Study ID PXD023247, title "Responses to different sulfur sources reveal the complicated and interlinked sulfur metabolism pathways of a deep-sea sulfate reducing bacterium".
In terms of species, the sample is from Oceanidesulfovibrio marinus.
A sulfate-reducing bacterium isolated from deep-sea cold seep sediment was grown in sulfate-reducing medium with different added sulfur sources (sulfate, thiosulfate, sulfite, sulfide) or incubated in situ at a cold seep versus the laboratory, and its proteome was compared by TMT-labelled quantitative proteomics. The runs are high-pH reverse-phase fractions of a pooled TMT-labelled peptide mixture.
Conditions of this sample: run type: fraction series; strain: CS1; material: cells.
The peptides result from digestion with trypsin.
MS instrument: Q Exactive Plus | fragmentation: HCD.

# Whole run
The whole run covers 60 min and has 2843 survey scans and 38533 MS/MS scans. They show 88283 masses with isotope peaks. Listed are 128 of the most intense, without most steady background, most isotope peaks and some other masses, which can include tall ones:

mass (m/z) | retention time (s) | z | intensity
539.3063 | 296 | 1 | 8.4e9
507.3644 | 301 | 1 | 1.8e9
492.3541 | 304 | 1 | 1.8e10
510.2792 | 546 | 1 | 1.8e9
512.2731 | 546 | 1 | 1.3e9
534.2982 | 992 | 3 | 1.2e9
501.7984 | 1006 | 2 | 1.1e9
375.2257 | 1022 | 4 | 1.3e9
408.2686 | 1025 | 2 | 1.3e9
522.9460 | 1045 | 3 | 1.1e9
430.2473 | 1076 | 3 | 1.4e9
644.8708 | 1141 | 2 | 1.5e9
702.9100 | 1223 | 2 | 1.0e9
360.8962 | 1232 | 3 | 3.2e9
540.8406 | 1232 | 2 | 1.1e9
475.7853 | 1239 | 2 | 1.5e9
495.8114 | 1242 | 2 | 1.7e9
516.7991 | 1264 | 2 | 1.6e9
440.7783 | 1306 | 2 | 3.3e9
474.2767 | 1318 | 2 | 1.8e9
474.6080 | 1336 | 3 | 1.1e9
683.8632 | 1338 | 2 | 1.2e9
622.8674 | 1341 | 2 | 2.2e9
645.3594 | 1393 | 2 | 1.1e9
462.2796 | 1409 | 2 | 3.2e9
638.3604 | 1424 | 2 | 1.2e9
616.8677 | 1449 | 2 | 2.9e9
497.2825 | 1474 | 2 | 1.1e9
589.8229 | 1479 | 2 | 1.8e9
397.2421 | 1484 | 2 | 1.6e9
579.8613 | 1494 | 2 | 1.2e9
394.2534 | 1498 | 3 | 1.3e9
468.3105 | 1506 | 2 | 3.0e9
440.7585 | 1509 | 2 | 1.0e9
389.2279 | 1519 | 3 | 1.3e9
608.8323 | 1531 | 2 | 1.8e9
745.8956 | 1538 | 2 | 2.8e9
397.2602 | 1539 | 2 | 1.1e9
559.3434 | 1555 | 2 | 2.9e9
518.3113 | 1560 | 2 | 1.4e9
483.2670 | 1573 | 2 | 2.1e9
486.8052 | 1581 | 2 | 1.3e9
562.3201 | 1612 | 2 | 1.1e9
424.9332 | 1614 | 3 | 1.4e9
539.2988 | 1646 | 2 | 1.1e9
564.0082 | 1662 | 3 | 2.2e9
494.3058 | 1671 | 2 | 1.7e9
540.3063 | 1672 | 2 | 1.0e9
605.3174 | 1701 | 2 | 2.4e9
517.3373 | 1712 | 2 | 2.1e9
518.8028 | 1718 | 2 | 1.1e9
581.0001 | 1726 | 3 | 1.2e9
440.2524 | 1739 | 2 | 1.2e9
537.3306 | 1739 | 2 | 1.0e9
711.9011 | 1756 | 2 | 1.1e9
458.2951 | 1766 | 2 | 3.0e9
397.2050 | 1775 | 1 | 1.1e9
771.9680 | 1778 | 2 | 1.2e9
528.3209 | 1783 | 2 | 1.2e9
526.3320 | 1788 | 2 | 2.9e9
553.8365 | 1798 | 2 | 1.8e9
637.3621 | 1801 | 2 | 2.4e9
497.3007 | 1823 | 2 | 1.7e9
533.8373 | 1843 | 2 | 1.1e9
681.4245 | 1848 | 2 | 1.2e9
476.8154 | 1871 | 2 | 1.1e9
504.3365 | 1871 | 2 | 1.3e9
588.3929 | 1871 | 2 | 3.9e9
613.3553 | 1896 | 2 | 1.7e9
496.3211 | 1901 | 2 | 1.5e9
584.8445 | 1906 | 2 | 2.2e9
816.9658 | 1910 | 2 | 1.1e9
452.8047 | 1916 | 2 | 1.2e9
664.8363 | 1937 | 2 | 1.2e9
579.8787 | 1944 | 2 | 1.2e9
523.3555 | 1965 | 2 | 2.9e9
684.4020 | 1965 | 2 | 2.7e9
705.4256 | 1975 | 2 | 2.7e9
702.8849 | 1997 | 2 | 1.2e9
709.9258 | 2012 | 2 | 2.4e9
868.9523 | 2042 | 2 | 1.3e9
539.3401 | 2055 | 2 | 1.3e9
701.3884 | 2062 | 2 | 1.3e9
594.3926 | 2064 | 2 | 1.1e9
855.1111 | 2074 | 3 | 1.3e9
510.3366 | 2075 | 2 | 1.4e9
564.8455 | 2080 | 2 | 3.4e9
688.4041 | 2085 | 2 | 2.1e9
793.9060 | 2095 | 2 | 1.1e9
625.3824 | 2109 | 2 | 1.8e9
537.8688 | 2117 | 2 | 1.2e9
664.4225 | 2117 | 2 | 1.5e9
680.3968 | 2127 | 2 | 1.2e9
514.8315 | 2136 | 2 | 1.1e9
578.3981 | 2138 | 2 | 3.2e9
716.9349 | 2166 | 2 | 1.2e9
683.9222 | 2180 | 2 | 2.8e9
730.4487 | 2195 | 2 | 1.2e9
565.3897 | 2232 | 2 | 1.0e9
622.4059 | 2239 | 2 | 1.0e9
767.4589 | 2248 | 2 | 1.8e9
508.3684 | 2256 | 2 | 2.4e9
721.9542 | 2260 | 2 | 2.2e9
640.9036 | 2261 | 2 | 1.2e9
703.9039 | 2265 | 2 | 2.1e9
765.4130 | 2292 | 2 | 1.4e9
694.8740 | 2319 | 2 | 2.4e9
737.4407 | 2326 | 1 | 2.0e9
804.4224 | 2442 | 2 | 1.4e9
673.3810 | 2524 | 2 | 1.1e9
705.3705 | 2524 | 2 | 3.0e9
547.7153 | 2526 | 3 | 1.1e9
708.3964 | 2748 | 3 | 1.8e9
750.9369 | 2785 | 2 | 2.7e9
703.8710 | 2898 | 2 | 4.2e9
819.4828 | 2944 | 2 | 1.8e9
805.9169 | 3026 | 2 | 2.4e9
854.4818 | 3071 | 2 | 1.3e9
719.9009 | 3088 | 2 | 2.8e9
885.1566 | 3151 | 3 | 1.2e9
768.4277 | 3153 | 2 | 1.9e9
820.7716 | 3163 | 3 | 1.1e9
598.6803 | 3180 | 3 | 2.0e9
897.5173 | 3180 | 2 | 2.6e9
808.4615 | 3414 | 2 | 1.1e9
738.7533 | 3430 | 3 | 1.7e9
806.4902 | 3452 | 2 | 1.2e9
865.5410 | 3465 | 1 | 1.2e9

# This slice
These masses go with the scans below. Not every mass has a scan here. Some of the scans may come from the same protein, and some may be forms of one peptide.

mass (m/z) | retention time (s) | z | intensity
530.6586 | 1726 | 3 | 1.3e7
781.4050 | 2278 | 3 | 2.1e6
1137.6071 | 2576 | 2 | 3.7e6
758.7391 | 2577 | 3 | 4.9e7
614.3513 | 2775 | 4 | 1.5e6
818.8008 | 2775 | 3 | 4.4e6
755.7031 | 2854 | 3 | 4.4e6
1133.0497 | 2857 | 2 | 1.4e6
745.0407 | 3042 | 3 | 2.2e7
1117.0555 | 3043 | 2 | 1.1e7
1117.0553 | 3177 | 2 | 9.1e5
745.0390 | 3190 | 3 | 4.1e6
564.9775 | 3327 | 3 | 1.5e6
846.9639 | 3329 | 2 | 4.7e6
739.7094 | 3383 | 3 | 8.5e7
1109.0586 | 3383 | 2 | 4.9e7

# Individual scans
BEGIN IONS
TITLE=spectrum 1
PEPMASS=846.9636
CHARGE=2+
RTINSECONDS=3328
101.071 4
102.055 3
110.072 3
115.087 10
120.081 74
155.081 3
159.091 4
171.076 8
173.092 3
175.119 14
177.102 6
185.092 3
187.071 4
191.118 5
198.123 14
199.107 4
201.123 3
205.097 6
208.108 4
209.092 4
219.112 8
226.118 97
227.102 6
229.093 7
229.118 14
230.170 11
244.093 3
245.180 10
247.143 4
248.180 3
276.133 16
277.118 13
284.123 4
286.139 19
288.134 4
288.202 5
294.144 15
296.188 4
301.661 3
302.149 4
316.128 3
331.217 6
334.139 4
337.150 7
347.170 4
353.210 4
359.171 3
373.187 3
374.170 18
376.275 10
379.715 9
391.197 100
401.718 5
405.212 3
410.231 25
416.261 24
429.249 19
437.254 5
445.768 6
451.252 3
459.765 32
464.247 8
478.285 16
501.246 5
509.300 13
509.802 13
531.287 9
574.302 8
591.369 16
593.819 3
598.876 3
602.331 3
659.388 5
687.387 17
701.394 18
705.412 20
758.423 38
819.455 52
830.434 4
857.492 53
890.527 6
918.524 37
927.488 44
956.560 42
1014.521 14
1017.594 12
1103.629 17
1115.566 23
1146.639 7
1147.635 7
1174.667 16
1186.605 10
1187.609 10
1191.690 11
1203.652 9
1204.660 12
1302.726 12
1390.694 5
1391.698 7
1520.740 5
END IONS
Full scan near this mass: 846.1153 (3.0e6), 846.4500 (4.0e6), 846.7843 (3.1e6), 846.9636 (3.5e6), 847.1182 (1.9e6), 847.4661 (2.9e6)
Plausible peptides:
1. (tmt)-TENIAVVFAQPQF (99%)
Explained peaks:
101.071: Q immonium
102.055: E immonium
120.081: F immonium
230.170: cleaved tag
276.133: y2-H2O
277.118: y2-NH3
294.144: y2
331.217: b1
347.170: int. FAQ
373.187: y3-H2O
374.170: y3-NH3
391.197: y3
501.246: y4-H2O
574.302: b3
659.388: a4
687.387: b4
758.423: b5
857.492: b6
956.560: b7
1103.629: b8
1174.667: b9
1302.726: b10

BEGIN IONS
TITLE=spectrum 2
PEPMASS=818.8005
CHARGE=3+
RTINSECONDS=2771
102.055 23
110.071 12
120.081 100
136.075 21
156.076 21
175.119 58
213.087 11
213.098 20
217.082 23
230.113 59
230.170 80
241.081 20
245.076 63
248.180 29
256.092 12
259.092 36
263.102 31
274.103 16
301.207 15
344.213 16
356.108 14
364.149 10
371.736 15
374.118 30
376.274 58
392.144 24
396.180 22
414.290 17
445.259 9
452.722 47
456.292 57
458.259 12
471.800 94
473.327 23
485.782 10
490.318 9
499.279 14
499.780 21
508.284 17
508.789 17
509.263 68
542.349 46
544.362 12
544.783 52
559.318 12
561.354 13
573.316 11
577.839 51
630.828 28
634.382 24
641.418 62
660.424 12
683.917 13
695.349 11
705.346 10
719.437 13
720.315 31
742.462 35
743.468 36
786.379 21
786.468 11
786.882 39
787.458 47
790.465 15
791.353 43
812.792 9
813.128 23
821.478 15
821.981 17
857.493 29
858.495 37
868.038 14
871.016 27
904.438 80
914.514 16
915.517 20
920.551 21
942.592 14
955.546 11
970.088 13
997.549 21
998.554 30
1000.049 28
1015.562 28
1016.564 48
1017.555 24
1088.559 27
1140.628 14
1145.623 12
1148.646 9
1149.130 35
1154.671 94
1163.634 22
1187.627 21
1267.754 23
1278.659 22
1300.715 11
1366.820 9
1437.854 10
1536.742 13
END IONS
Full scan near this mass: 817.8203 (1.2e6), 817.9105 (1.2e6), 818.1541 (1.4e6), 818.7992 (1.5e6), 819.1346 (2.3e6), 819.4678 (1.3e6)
Plausible peptides:
1. (tmt)-NTC(cam)DALIAVLPDK(tmt)EPALR (99%)
Explained peaks:
102.055: E immonium
175.119: y1
230.170: cleaved tag
344.213: b1
445.259: b2
456.292: y4
471.800: y6^2+
577.839: y8^2+
634.382: y9^2+
683.917: y10^2+
719.437: y11^2+
720.315: b4
791.353: b5
812.792: prec-H2O^3+
813.128: prec-NH3^3+
868.038: y14^2+
904.438: b6
942.592: y6
1000.049: b14^2+
1088.559: b8
1140.628: b17^2+
1154.671: y8
1187.627: b9
1267.754: y9
1300.715: b10
1366.820: y10
1437.854: y11

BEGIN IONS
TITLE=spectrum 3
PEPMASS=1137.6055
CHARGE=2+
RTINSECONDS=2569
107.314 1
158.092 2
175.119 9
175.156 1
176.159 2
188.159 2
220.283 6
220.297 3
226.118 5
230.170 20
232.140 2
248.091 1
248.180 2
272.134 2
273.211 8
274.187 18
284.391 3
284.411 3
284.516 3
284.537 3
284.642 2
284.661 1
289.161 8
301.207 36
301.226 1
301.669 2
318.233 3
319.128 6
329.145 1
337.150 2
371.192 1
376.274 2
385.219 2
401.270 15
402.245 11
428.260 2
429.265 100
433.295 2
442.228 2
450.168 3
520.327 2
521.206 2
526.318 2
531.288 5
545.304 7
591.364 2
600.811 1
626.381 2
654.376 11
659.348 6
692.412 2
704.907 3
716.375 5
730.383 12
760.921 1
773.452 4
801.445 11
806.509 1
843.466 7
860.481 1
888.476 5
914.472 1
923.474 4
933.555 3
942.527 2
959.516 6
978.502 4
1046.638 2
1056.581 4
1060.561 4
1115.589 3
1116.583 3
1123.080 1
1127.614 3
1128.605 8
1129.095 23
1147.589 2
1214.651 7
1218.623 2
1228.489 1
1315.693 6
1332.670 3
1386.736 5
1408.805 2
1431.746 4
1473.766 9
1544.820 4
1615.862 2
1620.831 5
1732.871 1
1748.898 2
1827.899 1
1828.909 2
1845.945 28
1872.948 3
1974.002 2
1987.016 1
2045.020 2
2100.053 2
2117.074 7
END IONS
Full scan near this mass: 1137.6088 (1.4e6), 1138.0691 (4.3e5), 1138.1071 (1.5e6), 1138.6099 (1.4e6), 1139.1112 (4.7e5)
Plausible peptides:
1. (tmt)-AQPQFSATSANVIAQEIGGR (99%)
Explained peaks:
158.092: y1-NH3
175.119: y1
226.118: int. QP
230.170: cleaved tag
232.140: y2
272.134: y3-NH3
273.211: a1
289.161: y3
301.207: b1
329.145: int. AQE
371.192: int. QEI
385.219: y4-NH3
401.270: a2
402.245: y4
429.265: b2
442.228: int. IAQE
526.318: b3
531.288: y5
626.381: a4
654.376: b4
659.348: y6
730.383: y7
773.452: a5
801.445: b5
843.466: y8
860.481: a6
888.476: b6
914.472: y18-H2O^2+
923.474: y18^2+
942.527: y9
959.516: b7
978.502: y19-H2O^2+
1056.581: y10
1060.561: b8
1127.614: y11
1128.605: prec-H2O^2+
1129.095: prec-NH3^2+
1147.589: b9
1214.651: y12
1218.623: b10
1315.693: y13
1332.670: b11
1386.736: y14
1431.746: b12
1473.766: y15
1544.820: b13
1615.862: b14
1620.831: y16
1748.898: y17
1828.909: y18-NH3
1845.945: y18
1872.948: b16
1974.002: y19

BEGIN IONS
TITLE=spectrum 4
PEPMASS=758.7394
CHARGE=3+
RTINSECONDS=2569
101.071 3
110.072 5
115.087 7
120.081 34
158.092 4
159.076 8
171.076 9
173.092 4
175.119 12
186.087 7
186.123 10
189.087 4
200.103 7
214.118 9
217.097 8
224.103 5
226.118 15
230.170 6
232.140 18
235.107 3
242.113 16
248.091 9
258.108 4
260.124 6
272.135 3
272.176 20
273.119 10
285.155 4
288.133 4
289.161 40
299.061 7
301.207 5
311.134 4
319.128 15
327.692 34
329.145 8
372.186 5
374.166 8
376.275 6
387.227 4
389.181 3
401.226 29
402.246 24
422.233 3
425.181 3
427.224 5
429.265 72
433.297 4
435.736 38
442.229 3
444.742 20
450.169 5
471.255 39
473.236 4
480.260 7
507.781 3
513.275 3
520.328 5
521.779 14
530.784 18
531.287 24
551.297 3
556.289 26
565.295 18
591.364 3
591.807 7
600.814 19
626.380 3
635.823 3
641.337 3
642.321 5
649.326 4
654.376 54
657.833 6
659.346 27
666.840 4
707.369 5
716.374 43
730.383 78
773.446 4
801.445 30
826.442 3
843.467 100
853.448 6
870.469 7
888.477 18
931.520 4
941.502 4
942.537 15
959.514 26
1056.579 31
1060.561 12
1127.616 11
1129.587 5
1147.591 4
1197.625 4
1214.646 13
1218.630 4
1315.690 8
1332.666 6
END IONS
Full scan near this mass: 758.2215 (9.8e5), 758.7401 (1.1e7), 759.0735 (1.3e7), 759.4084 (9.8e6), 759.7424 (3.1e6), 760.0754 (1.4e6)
The same neutral mass as scan 3, in a different charge state and at about the same time. Shared peaks include that scan's y6, y7, y8, y9, y10, y11, y12 and y13.
Plausible peptides:
1. (tmt)-AQPQFSATSANVIAQEIGGR (99%)
Explained peaks:
101.071: Q immonium
120.081: F immonium
158.092: y1-NH3
159.076: int. SA
171.076: int. TS-H2O
173.092: int. AT
175.119: y1
186.087: int. AN
186.123: int. NV-CO
189.087: int. TS
200.103: int. AQ
214.118: int. NV
217.097: int. FS-H2O
226.118: int. QP
230.170: cleaved tag
232.140: y2
235.107: int. FS
242.113: int. SAT-H2O
258.108: int. QE
260.124: int. SAT
272.135: y3-NH3
273.119: int. SAN
285.155: int. ANV
289.161: y3
301.207: b1
311.134: int. AQE-H2O
329.145: int. AQE
372.186: int. SANV
374.166: int. TSAN
402.246: y4
422.233: y8^2+
429.265: b2
442.229: int. IAQE
513.275: y5-H2O
531.287: y5
626.380: a4
641.337: y6-H2O
642.321: y6-NH3
654.376: b4
659.346: y6
730.383: y7
773.446: a5
801.445: b5
826.442: y8-NH3
843.467: y8
870.469: b6-H2O
888.477: b6
931.520: a7
941.502: b7-H2O
942.537: y9
959.514: b7
1056.579: y10
1060.561: b8
1127.616: y11
1129.587: b9-H2O
1147.591: b9
1197.625: y12-NH3
1214.646: y12
1218.630: b10
1315.690: y13
1332.666: b11

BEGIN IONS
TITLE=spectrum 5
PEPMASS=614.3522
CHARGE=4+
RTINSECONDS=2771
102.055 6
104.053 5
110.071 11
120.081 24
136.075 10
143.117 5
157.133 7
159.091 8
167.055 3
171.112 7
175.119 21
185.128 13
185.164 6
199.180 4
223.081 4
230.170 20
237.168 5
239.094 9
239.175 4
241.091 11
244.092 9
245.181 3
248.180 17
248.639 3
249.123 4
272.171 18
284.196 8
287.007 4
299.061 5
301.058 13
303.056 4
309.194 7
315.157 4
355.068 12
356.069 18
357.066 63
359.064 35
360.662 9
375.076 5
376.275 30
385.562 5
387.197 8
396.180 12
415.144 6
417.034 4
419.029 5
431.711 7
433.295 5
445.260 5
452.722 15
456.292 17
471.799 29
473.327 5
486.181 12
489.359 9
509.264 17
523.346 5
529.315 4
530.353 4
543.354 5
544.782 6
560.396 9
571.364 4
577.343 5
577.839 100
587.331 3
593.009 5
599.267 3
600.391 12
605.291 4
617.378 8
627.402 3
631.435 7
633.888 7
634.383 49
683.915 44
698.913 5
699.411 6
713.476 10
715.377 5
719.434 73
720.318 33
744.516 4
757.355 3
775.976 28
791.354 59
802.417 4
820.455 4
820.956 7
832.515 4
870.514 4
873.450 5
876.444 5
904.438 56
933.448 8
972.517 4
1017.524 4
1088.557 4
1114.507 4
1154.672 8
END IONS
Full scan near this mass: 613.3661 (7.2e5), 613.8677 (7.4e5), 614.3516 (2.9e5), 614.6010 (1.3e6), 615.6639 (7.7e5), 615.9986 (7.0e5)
Same neutral mass as scan 2, in a different charge state and at about the same time. Recurring here: scan 2's y1, y4, y6^2+, y8, y8^2+, y9^2+, y10^2+ and y11^2+.
Plausible peptides:
1. (tmt)-NTC(cam)DALIAVLPDK(tmt)EPALR (99%)
Explained peaks:
102.055: E immonium
143.117: int. AV-CO
157.133: int. AL-CO
171.112: int. AV
175.119: y1
185.128: int. AL
230.170: cleaved tag
284.196: int. IAV
385.562: y8^3+
445.260: b2
456.292: y4
471.799: y6^2+
529.315: y7^2+
577.839: y8^2+
605.291: b3
634.383: y9^2+
683.915: y10^2+
719.434: y11^2+
720.318: b4
775.976: y12^2+
791.354: b5
832.515: y13^2+
876.444: a6
904.438: b6
1017.524: b7
1088.557: b8
1154.672: y8

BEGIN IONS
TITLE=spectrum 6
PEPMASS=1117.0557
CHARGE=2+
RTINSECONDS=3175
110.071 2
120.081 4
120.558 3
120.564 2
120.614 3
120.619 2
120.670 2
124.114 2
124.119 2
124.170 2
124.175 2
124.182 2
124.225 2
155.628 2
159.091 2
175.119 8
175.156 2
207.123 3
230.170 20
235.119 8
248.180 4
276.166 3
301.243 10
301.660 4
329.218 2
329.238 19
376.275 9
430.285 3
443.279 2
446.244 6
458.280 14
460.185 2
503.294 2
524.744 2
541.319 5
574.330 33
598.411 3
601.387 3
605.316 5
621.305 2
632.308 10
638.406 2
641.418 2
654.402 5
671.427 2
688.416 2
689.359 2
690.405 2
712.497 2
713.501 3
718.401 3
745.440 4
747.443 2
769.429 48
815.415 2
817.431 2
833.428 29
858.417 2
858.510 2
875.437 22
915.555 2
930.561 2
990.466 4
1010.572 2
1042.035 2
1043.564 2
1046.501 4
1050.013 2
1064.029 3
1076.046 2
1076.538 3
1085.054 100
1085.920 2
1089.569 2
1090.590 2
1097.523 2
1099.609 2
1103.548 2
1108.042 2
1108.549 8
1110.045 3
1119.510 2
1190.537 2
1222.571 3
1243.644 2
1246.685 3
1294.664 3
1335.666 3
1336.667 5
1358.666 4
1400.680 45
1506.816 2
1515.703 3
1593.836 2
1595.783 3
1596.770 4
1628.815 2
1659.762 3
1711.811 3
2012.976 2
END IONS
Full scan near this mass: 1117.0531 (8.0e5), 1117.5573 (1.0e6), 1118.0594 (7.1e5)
Plausible peptides:
1. (tmt)-VEM(ox)LDPLAEDWDANLTR (99%)
Explained peaks:
159.091: W immonium
175.119: y1
230.170: cleaved tag
276.166: y2
301.243: a1
329.238: b1
430.285: a2
458.280: b2
503.294: y4
541.319: b3-CH4SO
574.330: y5
605.316: b3
654.402: b4-CH4SO
689.359: y6
690.405: a4
718.401: b4
769.429: b5-CH4SO
815.415: b5-H2O
833.428: b5
858.417: y7-NH3
875.437: y7
990.466: y8
1043.564: b7
1085.054: prec-CH4SO^2+
1108.042: prec-H2O^2+
1108.549: prec-NH3^2+
1119.510: y9
1190.537: y10
1243.644: b9
1294.664: b10-CH4SO
1358.666: b10
1400.680: y12
1515.703: y13
1595.783: b12-CH4SO
1659.762: b12

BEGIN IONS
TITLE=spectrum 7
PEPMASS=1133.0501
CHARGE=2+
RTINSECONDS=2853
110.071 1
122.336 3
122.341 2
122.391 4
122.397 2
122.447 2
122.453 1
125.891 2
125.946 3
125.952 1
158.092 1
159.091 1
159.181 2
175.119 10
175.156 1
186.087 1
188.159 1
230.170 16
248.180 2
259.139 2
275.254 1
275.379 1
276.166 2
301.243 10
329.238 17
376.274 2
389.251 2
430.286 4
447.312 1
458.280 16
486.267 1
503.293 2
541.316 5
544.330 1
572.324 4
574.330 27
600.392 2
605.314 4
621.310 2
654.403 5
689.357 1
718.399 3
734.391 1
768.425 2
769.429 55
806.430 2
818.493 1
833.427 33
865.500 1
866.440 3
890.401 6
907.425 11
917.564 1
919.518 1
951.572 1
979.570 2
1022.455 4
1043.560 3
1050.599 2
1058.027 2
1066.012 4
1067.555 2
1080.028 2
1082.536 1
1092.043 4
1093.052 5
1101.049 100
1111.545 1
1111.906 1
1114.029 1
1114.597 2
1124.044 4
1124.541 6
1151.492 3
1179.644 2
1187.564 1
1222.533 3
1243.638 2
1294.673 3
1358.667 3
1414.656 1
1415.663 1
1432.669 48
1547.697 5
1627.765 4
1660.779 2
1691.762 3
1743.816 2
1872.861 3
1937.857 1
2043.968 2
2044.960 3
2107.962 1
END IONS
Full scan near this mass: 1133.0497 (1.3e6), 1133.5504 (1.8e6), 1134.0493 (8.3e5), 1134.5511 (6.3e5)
Relative to scan 6, the neutral mass is about 31.99 Da heavier. Shared peaks include scan 6's b7, b9, b10, y1, y2, y4, y5 and y6. Moved by the same mass: that scan's b12 to 1691.762, y7 to 907.425, y8 to 1022.455, y9 to 1151.492, y10 to 1222.533.
Plausible peptides:
1. (tmt)-VEM(ox)LDPLAEDW(diox)DANLTR (90%)
Explained peaks:
158.092: y1-NH3
159.091: W immonium
175.119: y1
186.087: int. AN
230.170: cleaved tag
259.139: y2-NH3
276.166: y2
301.243: a1
329.238: b1
389.251: y3
430.286: a2
458.280: b2
486.267: y4-NH3
503.293: y4
541.316: b3-CH4SO
574.330: y5
605.314: b3
654.403: b4-CH4SO
689.357: y6
718.399: b4
769.429: b5-CH4SO
833.427: b5
890.401: y7-NH3
907.425: y7
979.570: b7-CH4SO
1022.455: y8
1043.560: b7
1050.599: b8-CH4SO
1101.049: prec-CH4SO^2+
1114.597: b8
1124.044: prec-H2O^2+
1124.541: prec-NH3^2+
1151.492: y9
1179.644: b9-CH4SO
1222.533: y10
1243.638: b9
1294.673: b10-CH4SO
1358.667: b10
1414.656: y12-H2O
1415.663: y12-H2O 13C
1432.669: y12
1547.697: y13
1627.765: b12-CH4SO
1660.779: y14
1691.762: b12
1743.816: y15-CH4SO
1872.861: y16-CH4SO

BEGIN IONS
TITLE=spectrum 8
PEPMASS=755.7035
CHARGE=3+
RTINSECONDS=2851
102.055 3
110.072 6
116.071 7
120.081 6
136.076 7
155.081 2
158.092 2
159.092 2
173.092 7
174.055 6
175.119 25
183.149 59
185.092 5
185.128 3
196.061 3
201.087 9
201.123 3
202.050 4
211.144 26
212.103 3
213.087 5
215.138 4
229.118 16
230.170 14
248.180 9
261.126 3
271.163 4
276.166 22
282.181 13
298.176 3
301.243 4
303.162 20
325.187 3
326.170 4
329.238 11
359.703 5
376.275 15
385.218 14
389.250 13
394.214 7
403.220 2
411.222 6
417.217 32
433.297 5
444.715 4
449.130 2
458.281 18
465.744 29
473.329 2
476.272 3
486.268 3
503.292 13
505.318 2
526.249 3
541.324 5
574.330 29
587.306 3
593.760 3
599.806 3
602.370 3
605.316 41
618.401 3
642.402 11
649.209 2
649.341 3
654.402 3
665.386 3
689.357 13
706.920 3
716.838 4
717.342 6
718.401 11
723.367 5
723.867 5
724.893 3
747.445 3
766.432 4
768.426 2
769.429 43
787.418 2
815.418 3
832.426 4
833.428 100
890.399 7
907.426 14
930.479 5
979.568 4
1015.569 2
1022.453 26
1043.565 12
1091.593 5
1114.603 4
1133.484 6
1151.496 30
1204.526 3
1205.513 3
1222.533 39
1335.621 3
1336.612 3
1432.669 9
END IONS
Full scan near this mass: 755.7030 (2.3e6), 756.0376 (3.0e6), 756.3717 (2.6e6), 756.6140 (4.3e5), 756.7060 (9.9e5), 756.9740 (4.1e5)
Same neutral mass as scan 7, at another charge and at about the same time. The peaks in common include that scan's y4, y5, y6, y7, y8, y9, y10 and y12.
Plausible peptides:
1. (tmt)-VEM(ox)LDPLAEDW(diox)DANLTR (90%)
Explained peaks:
102.055: E immonium
158.092: y1-NH3
159.092: W immonium
173.092: int. AE-CO
175.119: y1
183.149: int. PL-CO
185.092: int. DP-CO
185.128: int. LA
201.087: int. AE
201.123: int. LD-CO
211.144: int. PL
213.087: int. DP
215.138: int. LT
229.118: int. LD
230.170: cleaved tag
261.126: int. M(ox)L
276.166: y2
282.181: int. PLA
301.243: a1
326.170: int. LDP
329.238: b1
389.250: y3
411.222: int. PLAE
449.130: int. DW(diox)D
458.281: b2
486.268: y4-NH3
503.292: y4
526.249: int. PLAED
574.330: y5
587.306: b3-H2O
605.316: b3
654.402: b4-CH4SO
689.357: y6
716.838: y12^2+
717.342: y12^2+ 13C
718.401: b4
769.429: b5-CH4SO
815.418: b5-H2O
833.428: b5
890.399: y7-NH3
907.426: y7
930.479: b6
979.568: b7-CH4SO
1015.569: a7
1022.453: y8
1043.565: b7
1114.603: b8
1133.484: y9-H2O
1151.496: y9
1204.526: y10-H2O
1205.513: y10-NH3
1222.533: y10
1335.621: y11
1432.669: y12

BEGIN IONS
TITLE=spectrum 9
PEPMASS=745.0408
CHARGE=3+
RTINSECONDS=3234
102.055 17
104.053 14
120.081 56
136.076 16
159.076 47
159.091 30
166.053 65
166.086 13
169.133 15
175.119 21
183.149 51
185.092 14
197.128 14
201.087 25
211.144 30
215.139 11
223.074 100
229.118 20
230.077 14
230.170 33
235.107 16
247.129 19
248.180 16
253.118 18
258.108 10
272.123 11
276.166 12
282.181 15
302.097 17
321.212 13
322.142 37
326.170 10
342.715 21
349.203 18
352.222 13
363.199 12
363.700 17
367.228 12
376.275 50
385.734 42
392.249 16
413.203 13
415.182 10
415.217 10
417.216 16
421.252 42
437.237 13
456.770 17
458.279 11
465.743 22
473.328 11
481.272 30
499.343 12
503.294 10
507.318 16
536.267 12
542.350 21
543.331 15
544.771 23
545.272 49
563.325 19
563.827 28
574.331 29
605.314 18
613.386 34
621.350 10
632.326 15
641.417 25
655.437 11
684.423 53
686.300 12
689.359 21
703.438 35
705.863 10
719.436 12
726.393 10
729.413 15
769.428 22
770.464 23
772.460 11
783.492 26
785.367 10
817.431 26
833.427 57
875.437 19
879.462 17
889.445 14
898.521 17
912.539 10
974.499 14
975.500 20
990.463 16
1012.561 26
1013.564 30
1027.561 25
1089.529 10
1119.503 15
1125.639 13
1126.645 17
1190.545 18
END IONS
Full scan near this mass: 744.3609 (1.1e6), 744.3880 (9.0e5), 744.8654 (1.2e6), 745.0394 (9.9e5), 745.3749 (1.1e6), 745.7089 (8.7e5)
The same neutral mass as scan 6, in a different charge state. Shared peaks include that scan's y2, y4, y5, y6, y7, y8, y9 and y10.
Plausible peptides:
1. (tmt)-VEM(ox)LDPLAEDWDANLTR (90%)
Explained peaks:
102.055: E immonium
104.053: M immonium
159.091: W immonium
175.119: y1
230.170: cleaved tag
276.166: y2
458.279: b2
503.294: y4
574.331: y5
605.314: b3
689.359: y6
769.428: b5-CH4SO
833.427: b5
875.437: y7
990.463: y8
1119.503: y9
1190.545: y10

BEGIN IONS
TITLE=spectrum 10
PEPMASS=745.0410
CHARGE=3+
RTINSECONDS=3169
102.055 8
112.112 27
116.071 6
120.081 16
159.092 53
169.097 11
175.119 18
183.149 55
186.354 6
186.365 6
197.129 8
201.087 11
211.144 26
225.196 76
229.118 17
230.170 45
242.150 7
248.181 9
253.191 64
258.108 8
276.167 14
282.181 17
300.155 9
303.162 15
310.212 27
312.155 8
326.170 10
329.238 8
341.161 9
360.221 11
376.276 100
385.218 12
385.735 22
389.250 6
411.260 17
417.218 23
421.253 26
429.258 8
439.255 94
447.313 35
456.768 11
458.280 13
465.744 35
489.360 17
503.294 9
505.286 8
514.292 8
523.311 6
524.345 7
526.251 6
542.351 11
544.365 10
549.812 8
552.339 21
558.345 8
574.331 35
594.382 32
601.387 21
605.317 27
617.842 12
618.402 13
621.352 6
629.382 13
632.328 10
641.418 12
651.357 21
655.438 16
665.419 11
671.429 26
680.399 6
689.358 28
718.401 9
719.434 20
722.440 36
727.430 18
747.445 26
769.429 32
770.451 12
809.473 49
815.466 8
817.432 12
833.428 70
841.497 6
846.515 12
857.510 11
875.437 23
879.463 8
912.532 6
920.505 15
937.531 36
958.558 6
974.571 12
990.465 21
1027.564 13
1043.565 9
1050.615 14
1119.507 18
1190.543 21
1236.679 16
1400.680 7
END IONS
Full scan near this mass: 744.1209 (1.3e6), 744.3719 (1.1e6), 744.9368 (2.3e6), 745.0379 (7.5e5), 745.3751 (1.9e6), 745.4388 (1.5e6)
Same precursor as scan 9. The peaks in common include scan 9's y2, y4, y5, y6, y7, y8, y9 and y10.
Plausible peptides:
1. (tmt)-VEM(ox)LDPLAEDWDANLTR (99%)
Explained peaks:
102.055: E immonium
159.092: W immonium
175.119: y1
230.170: cleaved tag
276.167: y2
329.238: b1
389.250: y3
458.280: b2
503.294: y4
574.331: y5
605.317: b3
689.358: y6
718.401: b4
769.429: b5-CH4SO
833.428: b5
875.437: y7
990.465: y8
1043.565: b7
1119.507: y9
1190.543: y10
1400.680: y12

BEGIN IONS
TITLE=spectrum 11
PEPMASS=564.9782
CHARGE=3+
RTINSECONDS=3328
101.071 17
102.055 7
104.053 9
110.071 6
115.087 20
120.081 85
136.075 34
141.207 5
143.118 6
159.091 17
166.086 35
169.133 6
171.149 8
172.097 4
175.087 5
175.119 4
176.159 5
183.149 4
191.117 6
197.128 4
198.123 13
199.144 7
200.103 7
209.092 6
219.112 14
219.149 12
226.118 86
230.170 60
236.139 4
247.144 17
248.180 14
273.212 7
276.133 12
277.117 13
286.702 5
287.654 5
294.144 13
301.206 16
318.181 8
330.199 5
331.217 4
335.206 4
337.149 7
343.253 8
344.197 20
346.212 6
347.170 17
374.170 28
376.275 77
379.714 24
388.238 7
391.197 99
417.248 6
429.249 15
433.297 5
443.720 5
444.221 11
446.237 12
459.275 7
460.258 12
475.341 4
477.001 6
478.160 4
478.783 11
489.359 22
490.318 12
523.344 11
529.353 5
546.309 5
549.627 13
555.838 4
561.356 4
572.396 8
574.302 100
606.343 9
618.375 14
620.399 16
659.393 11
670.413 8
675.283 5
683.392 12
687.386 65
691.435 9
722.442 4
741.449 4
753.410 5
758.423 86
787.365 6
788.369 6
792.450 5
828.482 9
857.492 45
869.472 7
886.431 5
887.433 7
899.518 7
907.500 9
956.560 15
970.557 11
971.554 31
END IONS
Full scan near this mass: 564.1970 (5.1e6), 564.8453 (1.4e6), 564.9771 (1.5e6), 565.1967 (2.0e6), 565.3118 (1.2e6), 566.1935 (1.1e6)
Same neutral mass as scan 1, in a different charge state and at about the same time. The peaks in common include that scan's b1, b3, b4, b5, b6, b7, y2 and y3.
Plausible peptides:
1. (tmt)-TENIAVVFAQPQF (99%)
Explained peaks:
101.071: Q immonium
102.055: E immonium
120.081: F immonium
166.086: y1
230.170: cleaved tag
276.133: y2-H2O
277.117: y2-NH3
294.144: y2
318.181: int. VFA
331.217: b1
346.212: int. VVF
347.170: int. FAQ
374.170: y3-NH3
391.197: y3
417.248: int. AVVF
444.221: int. FAQP
446.237: int. VFAQ
460.258: b2
546.309: a3
574.302: b3
659.393: a4
687.386: b4
758.423: b5
857.492: b6
956.560: b7

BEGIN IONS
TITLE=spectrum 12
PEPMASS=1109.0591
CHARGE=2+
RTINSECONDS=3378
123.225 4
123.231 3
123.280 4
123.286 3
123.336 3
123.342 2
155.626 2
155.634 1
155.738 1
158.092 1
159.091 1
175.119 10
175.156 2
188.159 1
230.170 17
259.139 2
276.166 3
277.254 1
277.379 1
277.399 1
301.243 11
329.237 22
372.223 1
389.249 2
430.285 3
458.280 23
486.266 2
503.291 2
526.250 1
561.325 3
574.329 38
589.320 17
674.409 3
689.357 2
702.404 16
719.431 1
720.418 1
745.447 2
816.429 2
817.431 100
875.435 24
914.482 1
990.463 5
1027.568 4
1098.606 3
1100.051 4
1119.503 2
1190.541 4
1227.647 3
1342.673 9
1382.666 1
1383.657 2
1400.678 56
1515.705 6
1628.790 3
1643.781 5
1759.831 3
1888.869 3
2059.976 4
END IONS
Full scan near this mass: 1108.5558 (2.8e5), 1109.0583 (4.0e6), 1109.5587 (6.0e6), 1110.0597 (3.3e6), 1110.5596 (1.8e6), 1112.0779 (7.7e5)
Compared with scan 6, the neutral mass is about 15.99 Da lighter. Recurring here: scan 6's y5, y6, y7, y8, y9, y10, y12 and y13. Shifted by that mass: scan 6's b3 to 589.320, b4 to 702.404, b5 to 817.431, b7 to 1027.568, b9 to 1227.647.
Plausible peptides:
1. (tmt)-VEMLDPLAEDWDANLTR (99%)
Explained peaks:
158.092: y1-NH3
159.091: W immonium
175.119: y1
230.170: cleaved tag
259.139: y2-NH3
276.166: y2
301.243: a1
329.237: b1
372.223: y3-NH3
389.249: y3
430.285: a2
458.280: b2
486.266: y4-NH3
503.291: y4
526.250: int. PLAED
561.325: a3
574.329: y5
589.320: b3
674.409: a4
689.357: y6
702.404: b4
817.431: b5
875.435: y7
914.482: b6
990.463: y8
1027.568: b7
1098.606: b8
1100.051: prec-H2O^2+
1119.503: y9
1190.541: y10
1227.647: b9
1342.673: b10
1382.666: y12-H2O
1383.657: y12-NH3
1400.678: y12
1515.705: y13
1628.790: y14
1643.781: b12
1759.831: y15
1888.869: y16

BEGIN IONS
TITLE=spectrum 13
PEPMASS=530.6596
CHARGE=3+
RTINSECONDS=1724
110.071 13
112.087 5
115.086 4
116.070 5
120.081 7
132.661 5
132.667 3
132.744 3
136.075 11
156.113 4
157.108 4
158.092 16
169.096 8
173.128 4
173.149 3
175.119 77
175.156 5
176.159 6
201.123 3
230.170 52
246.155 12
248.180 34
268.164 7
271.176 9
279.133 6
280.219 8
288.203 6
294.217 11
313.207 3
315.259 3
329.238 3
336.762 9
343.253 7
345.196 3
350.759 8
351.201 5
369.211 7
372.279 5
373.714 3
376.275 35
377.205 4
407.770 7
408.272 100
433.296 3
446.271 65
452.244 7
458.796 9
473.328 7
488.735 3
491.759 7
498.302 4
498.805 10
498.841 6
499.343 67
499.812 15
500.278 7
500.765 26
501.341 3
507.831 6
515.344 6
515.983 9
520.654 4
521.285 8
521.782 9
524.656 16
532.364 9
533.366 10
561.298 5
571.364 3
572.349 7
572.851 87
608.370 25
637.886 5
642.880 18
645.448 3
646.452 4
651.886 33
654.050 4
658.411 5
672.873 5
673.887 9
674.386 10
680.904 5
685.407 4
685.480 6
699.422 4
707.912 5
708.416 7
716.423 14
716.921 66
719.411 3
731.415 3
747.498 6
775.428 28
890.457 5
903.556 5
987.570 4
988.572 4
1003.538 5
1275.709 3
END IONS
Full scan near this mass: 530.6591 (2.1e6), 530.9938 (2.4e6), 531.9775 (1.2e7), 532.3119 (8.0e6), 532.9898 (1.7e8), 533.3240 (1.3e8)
Plausible peptides:
1. (tmt)-K(tmt)IDTLDASIR (99%)
Explained peaks:
112.087: R-NH3 immonium
157.108: y1-H2O
158.092: y1-NH3
173.128: int. SI-CO
175.119: y1
201.123: int. SI
230.170: cleaved tag
271.176: y2-NH3
288.203: y2
294.217: b1^2+
350.759: b2^2+
408.272: b3^2+
446.271: y4
458.796: b4^2+
524.656: prec-H2O^3+
561.298: y5
572.851: b6^2+
608.370: b7^2+
642.880: b8-H2O^2+
651.886: b8^2+
674.386: y6
699.422: b9-H2O^2+
775.428: y7
890.457: y8
1003.538: y9

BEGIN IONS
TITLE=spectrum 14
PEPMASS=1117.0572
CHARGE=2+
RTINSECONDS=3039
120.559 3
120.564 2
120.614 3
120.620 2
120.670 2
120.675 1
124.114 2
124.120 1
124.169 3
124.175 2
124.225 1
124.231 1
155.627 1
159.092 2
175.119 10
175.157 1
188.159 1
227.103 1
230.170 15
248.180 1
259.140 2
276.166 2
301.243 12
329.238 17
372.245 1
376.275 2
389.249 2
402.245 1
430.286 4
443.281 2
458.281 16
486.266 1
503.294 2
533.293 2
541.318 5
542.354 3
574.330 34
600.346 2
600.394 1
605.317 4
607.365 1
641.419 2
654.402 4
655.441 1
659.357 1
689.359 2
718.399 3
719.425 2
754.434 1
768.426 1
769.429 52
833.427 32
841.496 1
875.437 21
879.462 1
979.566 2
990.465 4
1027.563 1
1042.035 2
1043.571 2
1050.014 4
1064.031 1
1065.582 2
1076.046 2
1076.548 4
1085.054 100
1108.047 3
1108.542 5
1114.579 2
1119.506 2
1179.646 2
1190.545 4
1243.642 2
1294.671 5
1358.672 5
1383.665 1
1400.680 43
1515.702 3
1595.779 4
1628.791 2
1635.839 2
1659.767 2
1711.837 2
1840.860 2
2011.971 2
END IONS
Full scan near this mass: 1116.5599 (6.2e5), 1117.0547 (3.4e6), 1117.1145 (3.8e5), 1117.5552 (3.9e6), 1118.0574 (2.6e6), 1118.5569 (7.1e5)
Same neutral mass as scan 9, at another charge, but 3 min earlier. Recurring here: scan 9's y2, y4, y5, y6, y7, y8, y9 and y10.
Plausible peptides:
1. (tmt)-VEM(ox)LDPLAEDWDANLTR (99%)
Explained peaks:
159.092: W immonium
175.119: y1
230.170: cleaved tag
259.140: y2-NH3
276.166: y2
301.243: a1
329.238: b1
389.249: y3
430.286: a2
458.281: b2
486.266: y4-NH3
503.294: y4
541.318: b3-CH4SO
574.330: y5
605.317: b3
654.402: b4-CH4SO
689.359: y6
718.399: b4
769.429: b5-CH4SO
833.427: b5
875.437: y7
979.566: b7-CH4SO
990.465: y8
1043.571: b7
1085.054: prec-CH4SO^2+
1108.047: prec-H2O^2+
1108.542: prec-NH3^2+
1119.506: y9
1179.646: b9-CH4SO
1190.545: y10
1243.642: b9
1294.671: b10-CH4SO
1358.672: b10
1383.665: y12-NH3
1400.680: y12
1515.702: y13
1595.779: b12-CH4SO
1628.791: y14
1659.767: b12
1711.837: y15-CH4SO
1840.860: y16-CH4SO

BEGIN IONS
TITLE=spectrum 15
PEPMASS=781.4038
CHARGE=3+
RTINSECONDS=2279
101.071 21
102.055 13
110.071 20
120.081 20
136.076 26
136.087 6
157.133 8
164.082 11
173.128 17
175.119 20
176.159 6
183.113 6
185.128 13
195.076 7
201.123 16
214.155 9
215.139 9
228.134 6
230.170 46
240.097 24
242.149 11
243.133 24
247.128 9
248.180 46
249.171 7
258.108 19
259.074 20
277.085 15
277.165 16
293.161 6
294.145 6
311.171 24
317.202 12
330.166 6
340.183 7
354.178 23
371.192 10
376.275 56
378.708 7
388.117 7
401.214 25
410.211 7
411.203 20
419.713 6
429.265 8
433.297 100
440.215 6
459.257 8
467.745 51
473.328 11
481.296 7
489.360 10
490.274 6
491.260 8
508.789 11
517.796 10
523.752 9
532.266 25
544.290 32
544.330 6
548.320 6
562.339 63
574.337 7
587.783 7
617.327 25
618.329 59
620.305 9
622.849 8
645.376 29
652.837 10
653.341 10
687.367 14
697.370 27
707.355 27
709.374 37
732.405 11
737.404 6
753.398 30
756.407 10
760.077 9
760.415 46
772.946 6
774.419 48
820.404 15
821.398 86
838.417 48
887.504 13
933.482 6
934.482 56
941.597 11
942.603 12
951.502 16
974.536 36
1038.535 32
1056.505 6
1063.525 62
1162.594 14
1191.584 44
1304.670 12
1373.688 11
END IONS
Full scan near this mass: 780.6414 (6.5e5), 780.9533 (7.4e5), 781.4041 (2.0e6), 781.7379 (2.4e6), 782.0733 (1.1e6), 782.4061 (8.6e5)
Plausible peptides:
1. (tmt)-AQDYNLEQISIEM(ox)EGK(tmt) (99%)
Explained peaks:
101.071: Q immonium
102.055: E immonium
136.076: Y immonium
173.128: int. IS-CO
183.113: int. IS-H2O
201.123: int. IS
214.155: int. QI-CO
215.139: int. LE-CO
228.134: int. NL
230.170: cleaved tag
240.097: int. EQ-H2O
242.149: int. QI
243.133: int. LE
258.108: int. EQ
259.074: int. EM(ox)-H2O
277.085: int. EM(ox)
330.166: int. SIE
371.192: int. LEQ
376.275: y1
411.203: y5-NH3^2+
419.713: y5^2+
429.265: b2
433.297: y2
467.745: y6-NH3^2+
544.290: b3
544.330: y3-H2O
562.339: y3
645.376: y4-CH4SO
707.355: b4
709.374: y4
774.419: y5-CH4SO
820.404: y5-H2O
821.398: b5
838.417: y5
887.504: y6-CH4SO
933.482: y6-H2O
934.482: b6
951.502: y6
974.536: y7-CH4SO
1038.535: y7
1063.525: b7
1191.584: b8
1304.670: b9
1373.688: b10-H2O

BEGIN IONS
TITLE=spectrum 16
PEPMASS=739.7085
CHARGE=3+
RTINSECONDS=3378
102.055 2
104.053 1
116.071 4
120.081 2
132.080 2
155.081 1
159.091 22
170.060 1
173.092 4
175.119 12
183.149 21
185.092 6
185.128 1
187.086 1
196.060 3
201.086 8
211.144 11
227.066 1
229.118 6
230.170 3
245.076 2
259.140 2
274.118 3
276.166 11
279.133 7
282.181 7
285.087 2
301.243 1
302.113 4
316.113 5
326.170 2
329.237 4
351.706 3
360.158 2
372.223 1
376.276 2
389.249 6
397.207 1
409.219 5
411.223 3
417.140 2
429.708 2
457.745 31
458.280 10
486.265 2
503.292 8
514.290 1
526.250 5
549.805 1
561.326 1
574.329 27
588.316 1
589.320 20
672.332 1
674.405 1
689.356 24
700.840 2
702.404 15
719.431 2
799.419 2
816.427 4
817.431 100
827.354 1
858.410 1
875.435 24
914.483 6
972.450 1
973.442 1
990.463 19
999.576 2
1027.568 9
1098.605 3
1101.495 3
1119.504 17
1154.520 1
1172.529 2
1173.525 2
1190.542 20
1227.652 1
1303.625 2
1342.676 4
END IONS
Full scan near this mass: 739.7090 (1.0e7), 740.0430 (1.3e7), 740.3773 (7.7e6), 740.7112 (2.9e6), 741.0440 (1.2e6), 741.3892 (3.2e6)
Same neutral mass as scan 12, at another charge and at about the same time. Recurring here: scan 12's y3, y4, y5, y6, y7, y8, y9 and y10.
Plausible peptides:
1. (tmt)-VEMLDPLAEDWDANLTR (99%)
Explained peaks:
102.055: E immonium
104.053: M immonium
159.091: W immonium
173.092: int. AE-CO
175.119: y1
183.149: int. PL-CO
185.128: int. LA
201.086: int. AE
211.144: int. PL
227.066: int. ED-H2O
229.118: int. LD
230.170: cleaved tag
245.076: int. ED
259.140: y2-NH3
274.118: int. DW-CO
276.166: y2
282.181: int. PLA
301.243: a1
302.113: int. DW
316.113: int. AED
326.170: int. LDP
329.237: b1
360.158: int. MLD
372.223: y3-NH3
389.249: y3
397.207: int. DPLA
411.223: int. PLAE
417.140: int. DWD
429.708: y7-NH3^2+
458.280: b2
486.265: y4-NH3
503.292: y4
526.250: int. PLAED
561.326: a3
574.329: y5
589.320: b3
672.332: y6-NH3
674.405: a4
689.356: y6
700.840: y12^2+
702.404: b4
799.419: b5-H2O
817.431: b5
858.410: y7-NH3
875.435: y7
914.483: b6
972.450: y8-H2O
973.442: y8-NH3
990.463: y8
999.576: a7
1027.568: b7
1098.605: b8
1101.495: y9-H2O
1119.504: y9
1172.529: y10-H2O
1173.525: y10-NH3
1190.542: y10
1227.652: b9
1303.625: y11
1342.676: b10

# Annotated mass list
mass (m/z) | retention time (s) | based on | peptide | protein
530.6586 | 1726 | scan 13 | (tmt)-K(tmt)IDTLDASIR | ABC transporter substrate-binding protein (A0ABX6NM38)
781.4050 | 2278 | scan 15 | (tmt)-AQDYNLEQISIEM(ox)EGK(tmt) | ABC transporter substrate-binding protein (A0ABX6NM38)
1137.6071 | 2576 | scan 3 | (tmt)-AQPQFSATSANVIAQEIGGR | ABC transporter substrate-binding protein (A0ABX6NM38)
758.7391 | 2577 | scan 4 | (tmt)-AQPQFSATSANVIAQEIGGR | ABC transporter substrate-binding protein (A0ABX6NM38)
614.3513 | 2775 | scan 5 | (tmt)-NTC(cam)DALIAVLPDK(tmt)EPALR | ABC transporter substrate-binding protein (A0ABX6NM38)
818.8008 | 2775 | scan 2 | (tmt)-NTC(cam)DALIAVLPDK(tmt)EPALR | ABC transporter substrate-binding protein (A0ABX6NM38)
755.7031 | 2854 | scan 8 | (tmt)-VEM(ox)LDPLAEDW(diox)DANLTR | ABC transporter substrate-binding protein (A0ABX6NM38)
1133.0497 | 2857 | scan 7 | (tmt)-VEM(ox)LDPLAEDW(diox)DANLTR | ABC transporter substrate-binding protein (A0ABX6NM38)
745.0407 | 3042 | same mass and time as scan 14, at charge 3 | (tmt)-VEM(ox)LDPLAEDWDANLTR | ABC transporter substrate-binding protein (A0ABX6NM38)
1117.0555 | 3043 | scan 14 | (tmt)-VEM(ox)LDPLAEDWDANLTR | ABC transporter substrate-binding protein (A0ABX6NM38)
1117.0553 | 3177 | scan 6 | (tmt)-VEM(ox)LDPLAEDWDANLTR | ABC transporter substrate-binding protein (A0ABX6NM38)
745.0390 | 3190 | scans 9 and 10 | (tmt)-VEM(ox)LDPLAEDWDANLTR | ABC transporter substrate-binding protein (A0ABX6NM38)
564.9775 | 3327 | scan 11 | (tmt)-TENIAVVFAQPQF | ABC transporter substrate-binding protein (A0ABX6NM38)
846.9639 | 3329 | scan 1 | (tmt)-TENIAVVFAQPQF | ABC transporter substrate-binding protein (A0ABX6NM38)
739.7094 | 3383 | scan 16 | (tmt)-VEMLDPLAEDWDANLTR | ABC transporter substrate-binding protein (A0ABX6NM38)
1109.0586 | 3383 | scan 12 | (tmt)-VEMLDPLAEDWDANLTR | ABC transporter substrate-binding protein (A0ABX6NM38)

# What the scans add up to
- Scans 1, 2, 3, 4, 5, 6, 7, 8, 9, 10, 11, 12, 13, 14, 15 and 16: 6 peptides of ABC transporter substrate-binding protein (E8L03_20295, A0ABX6NM38). These scans cover residues 180-197, 206-215, 239-254 and 270-314 of its 325 residues.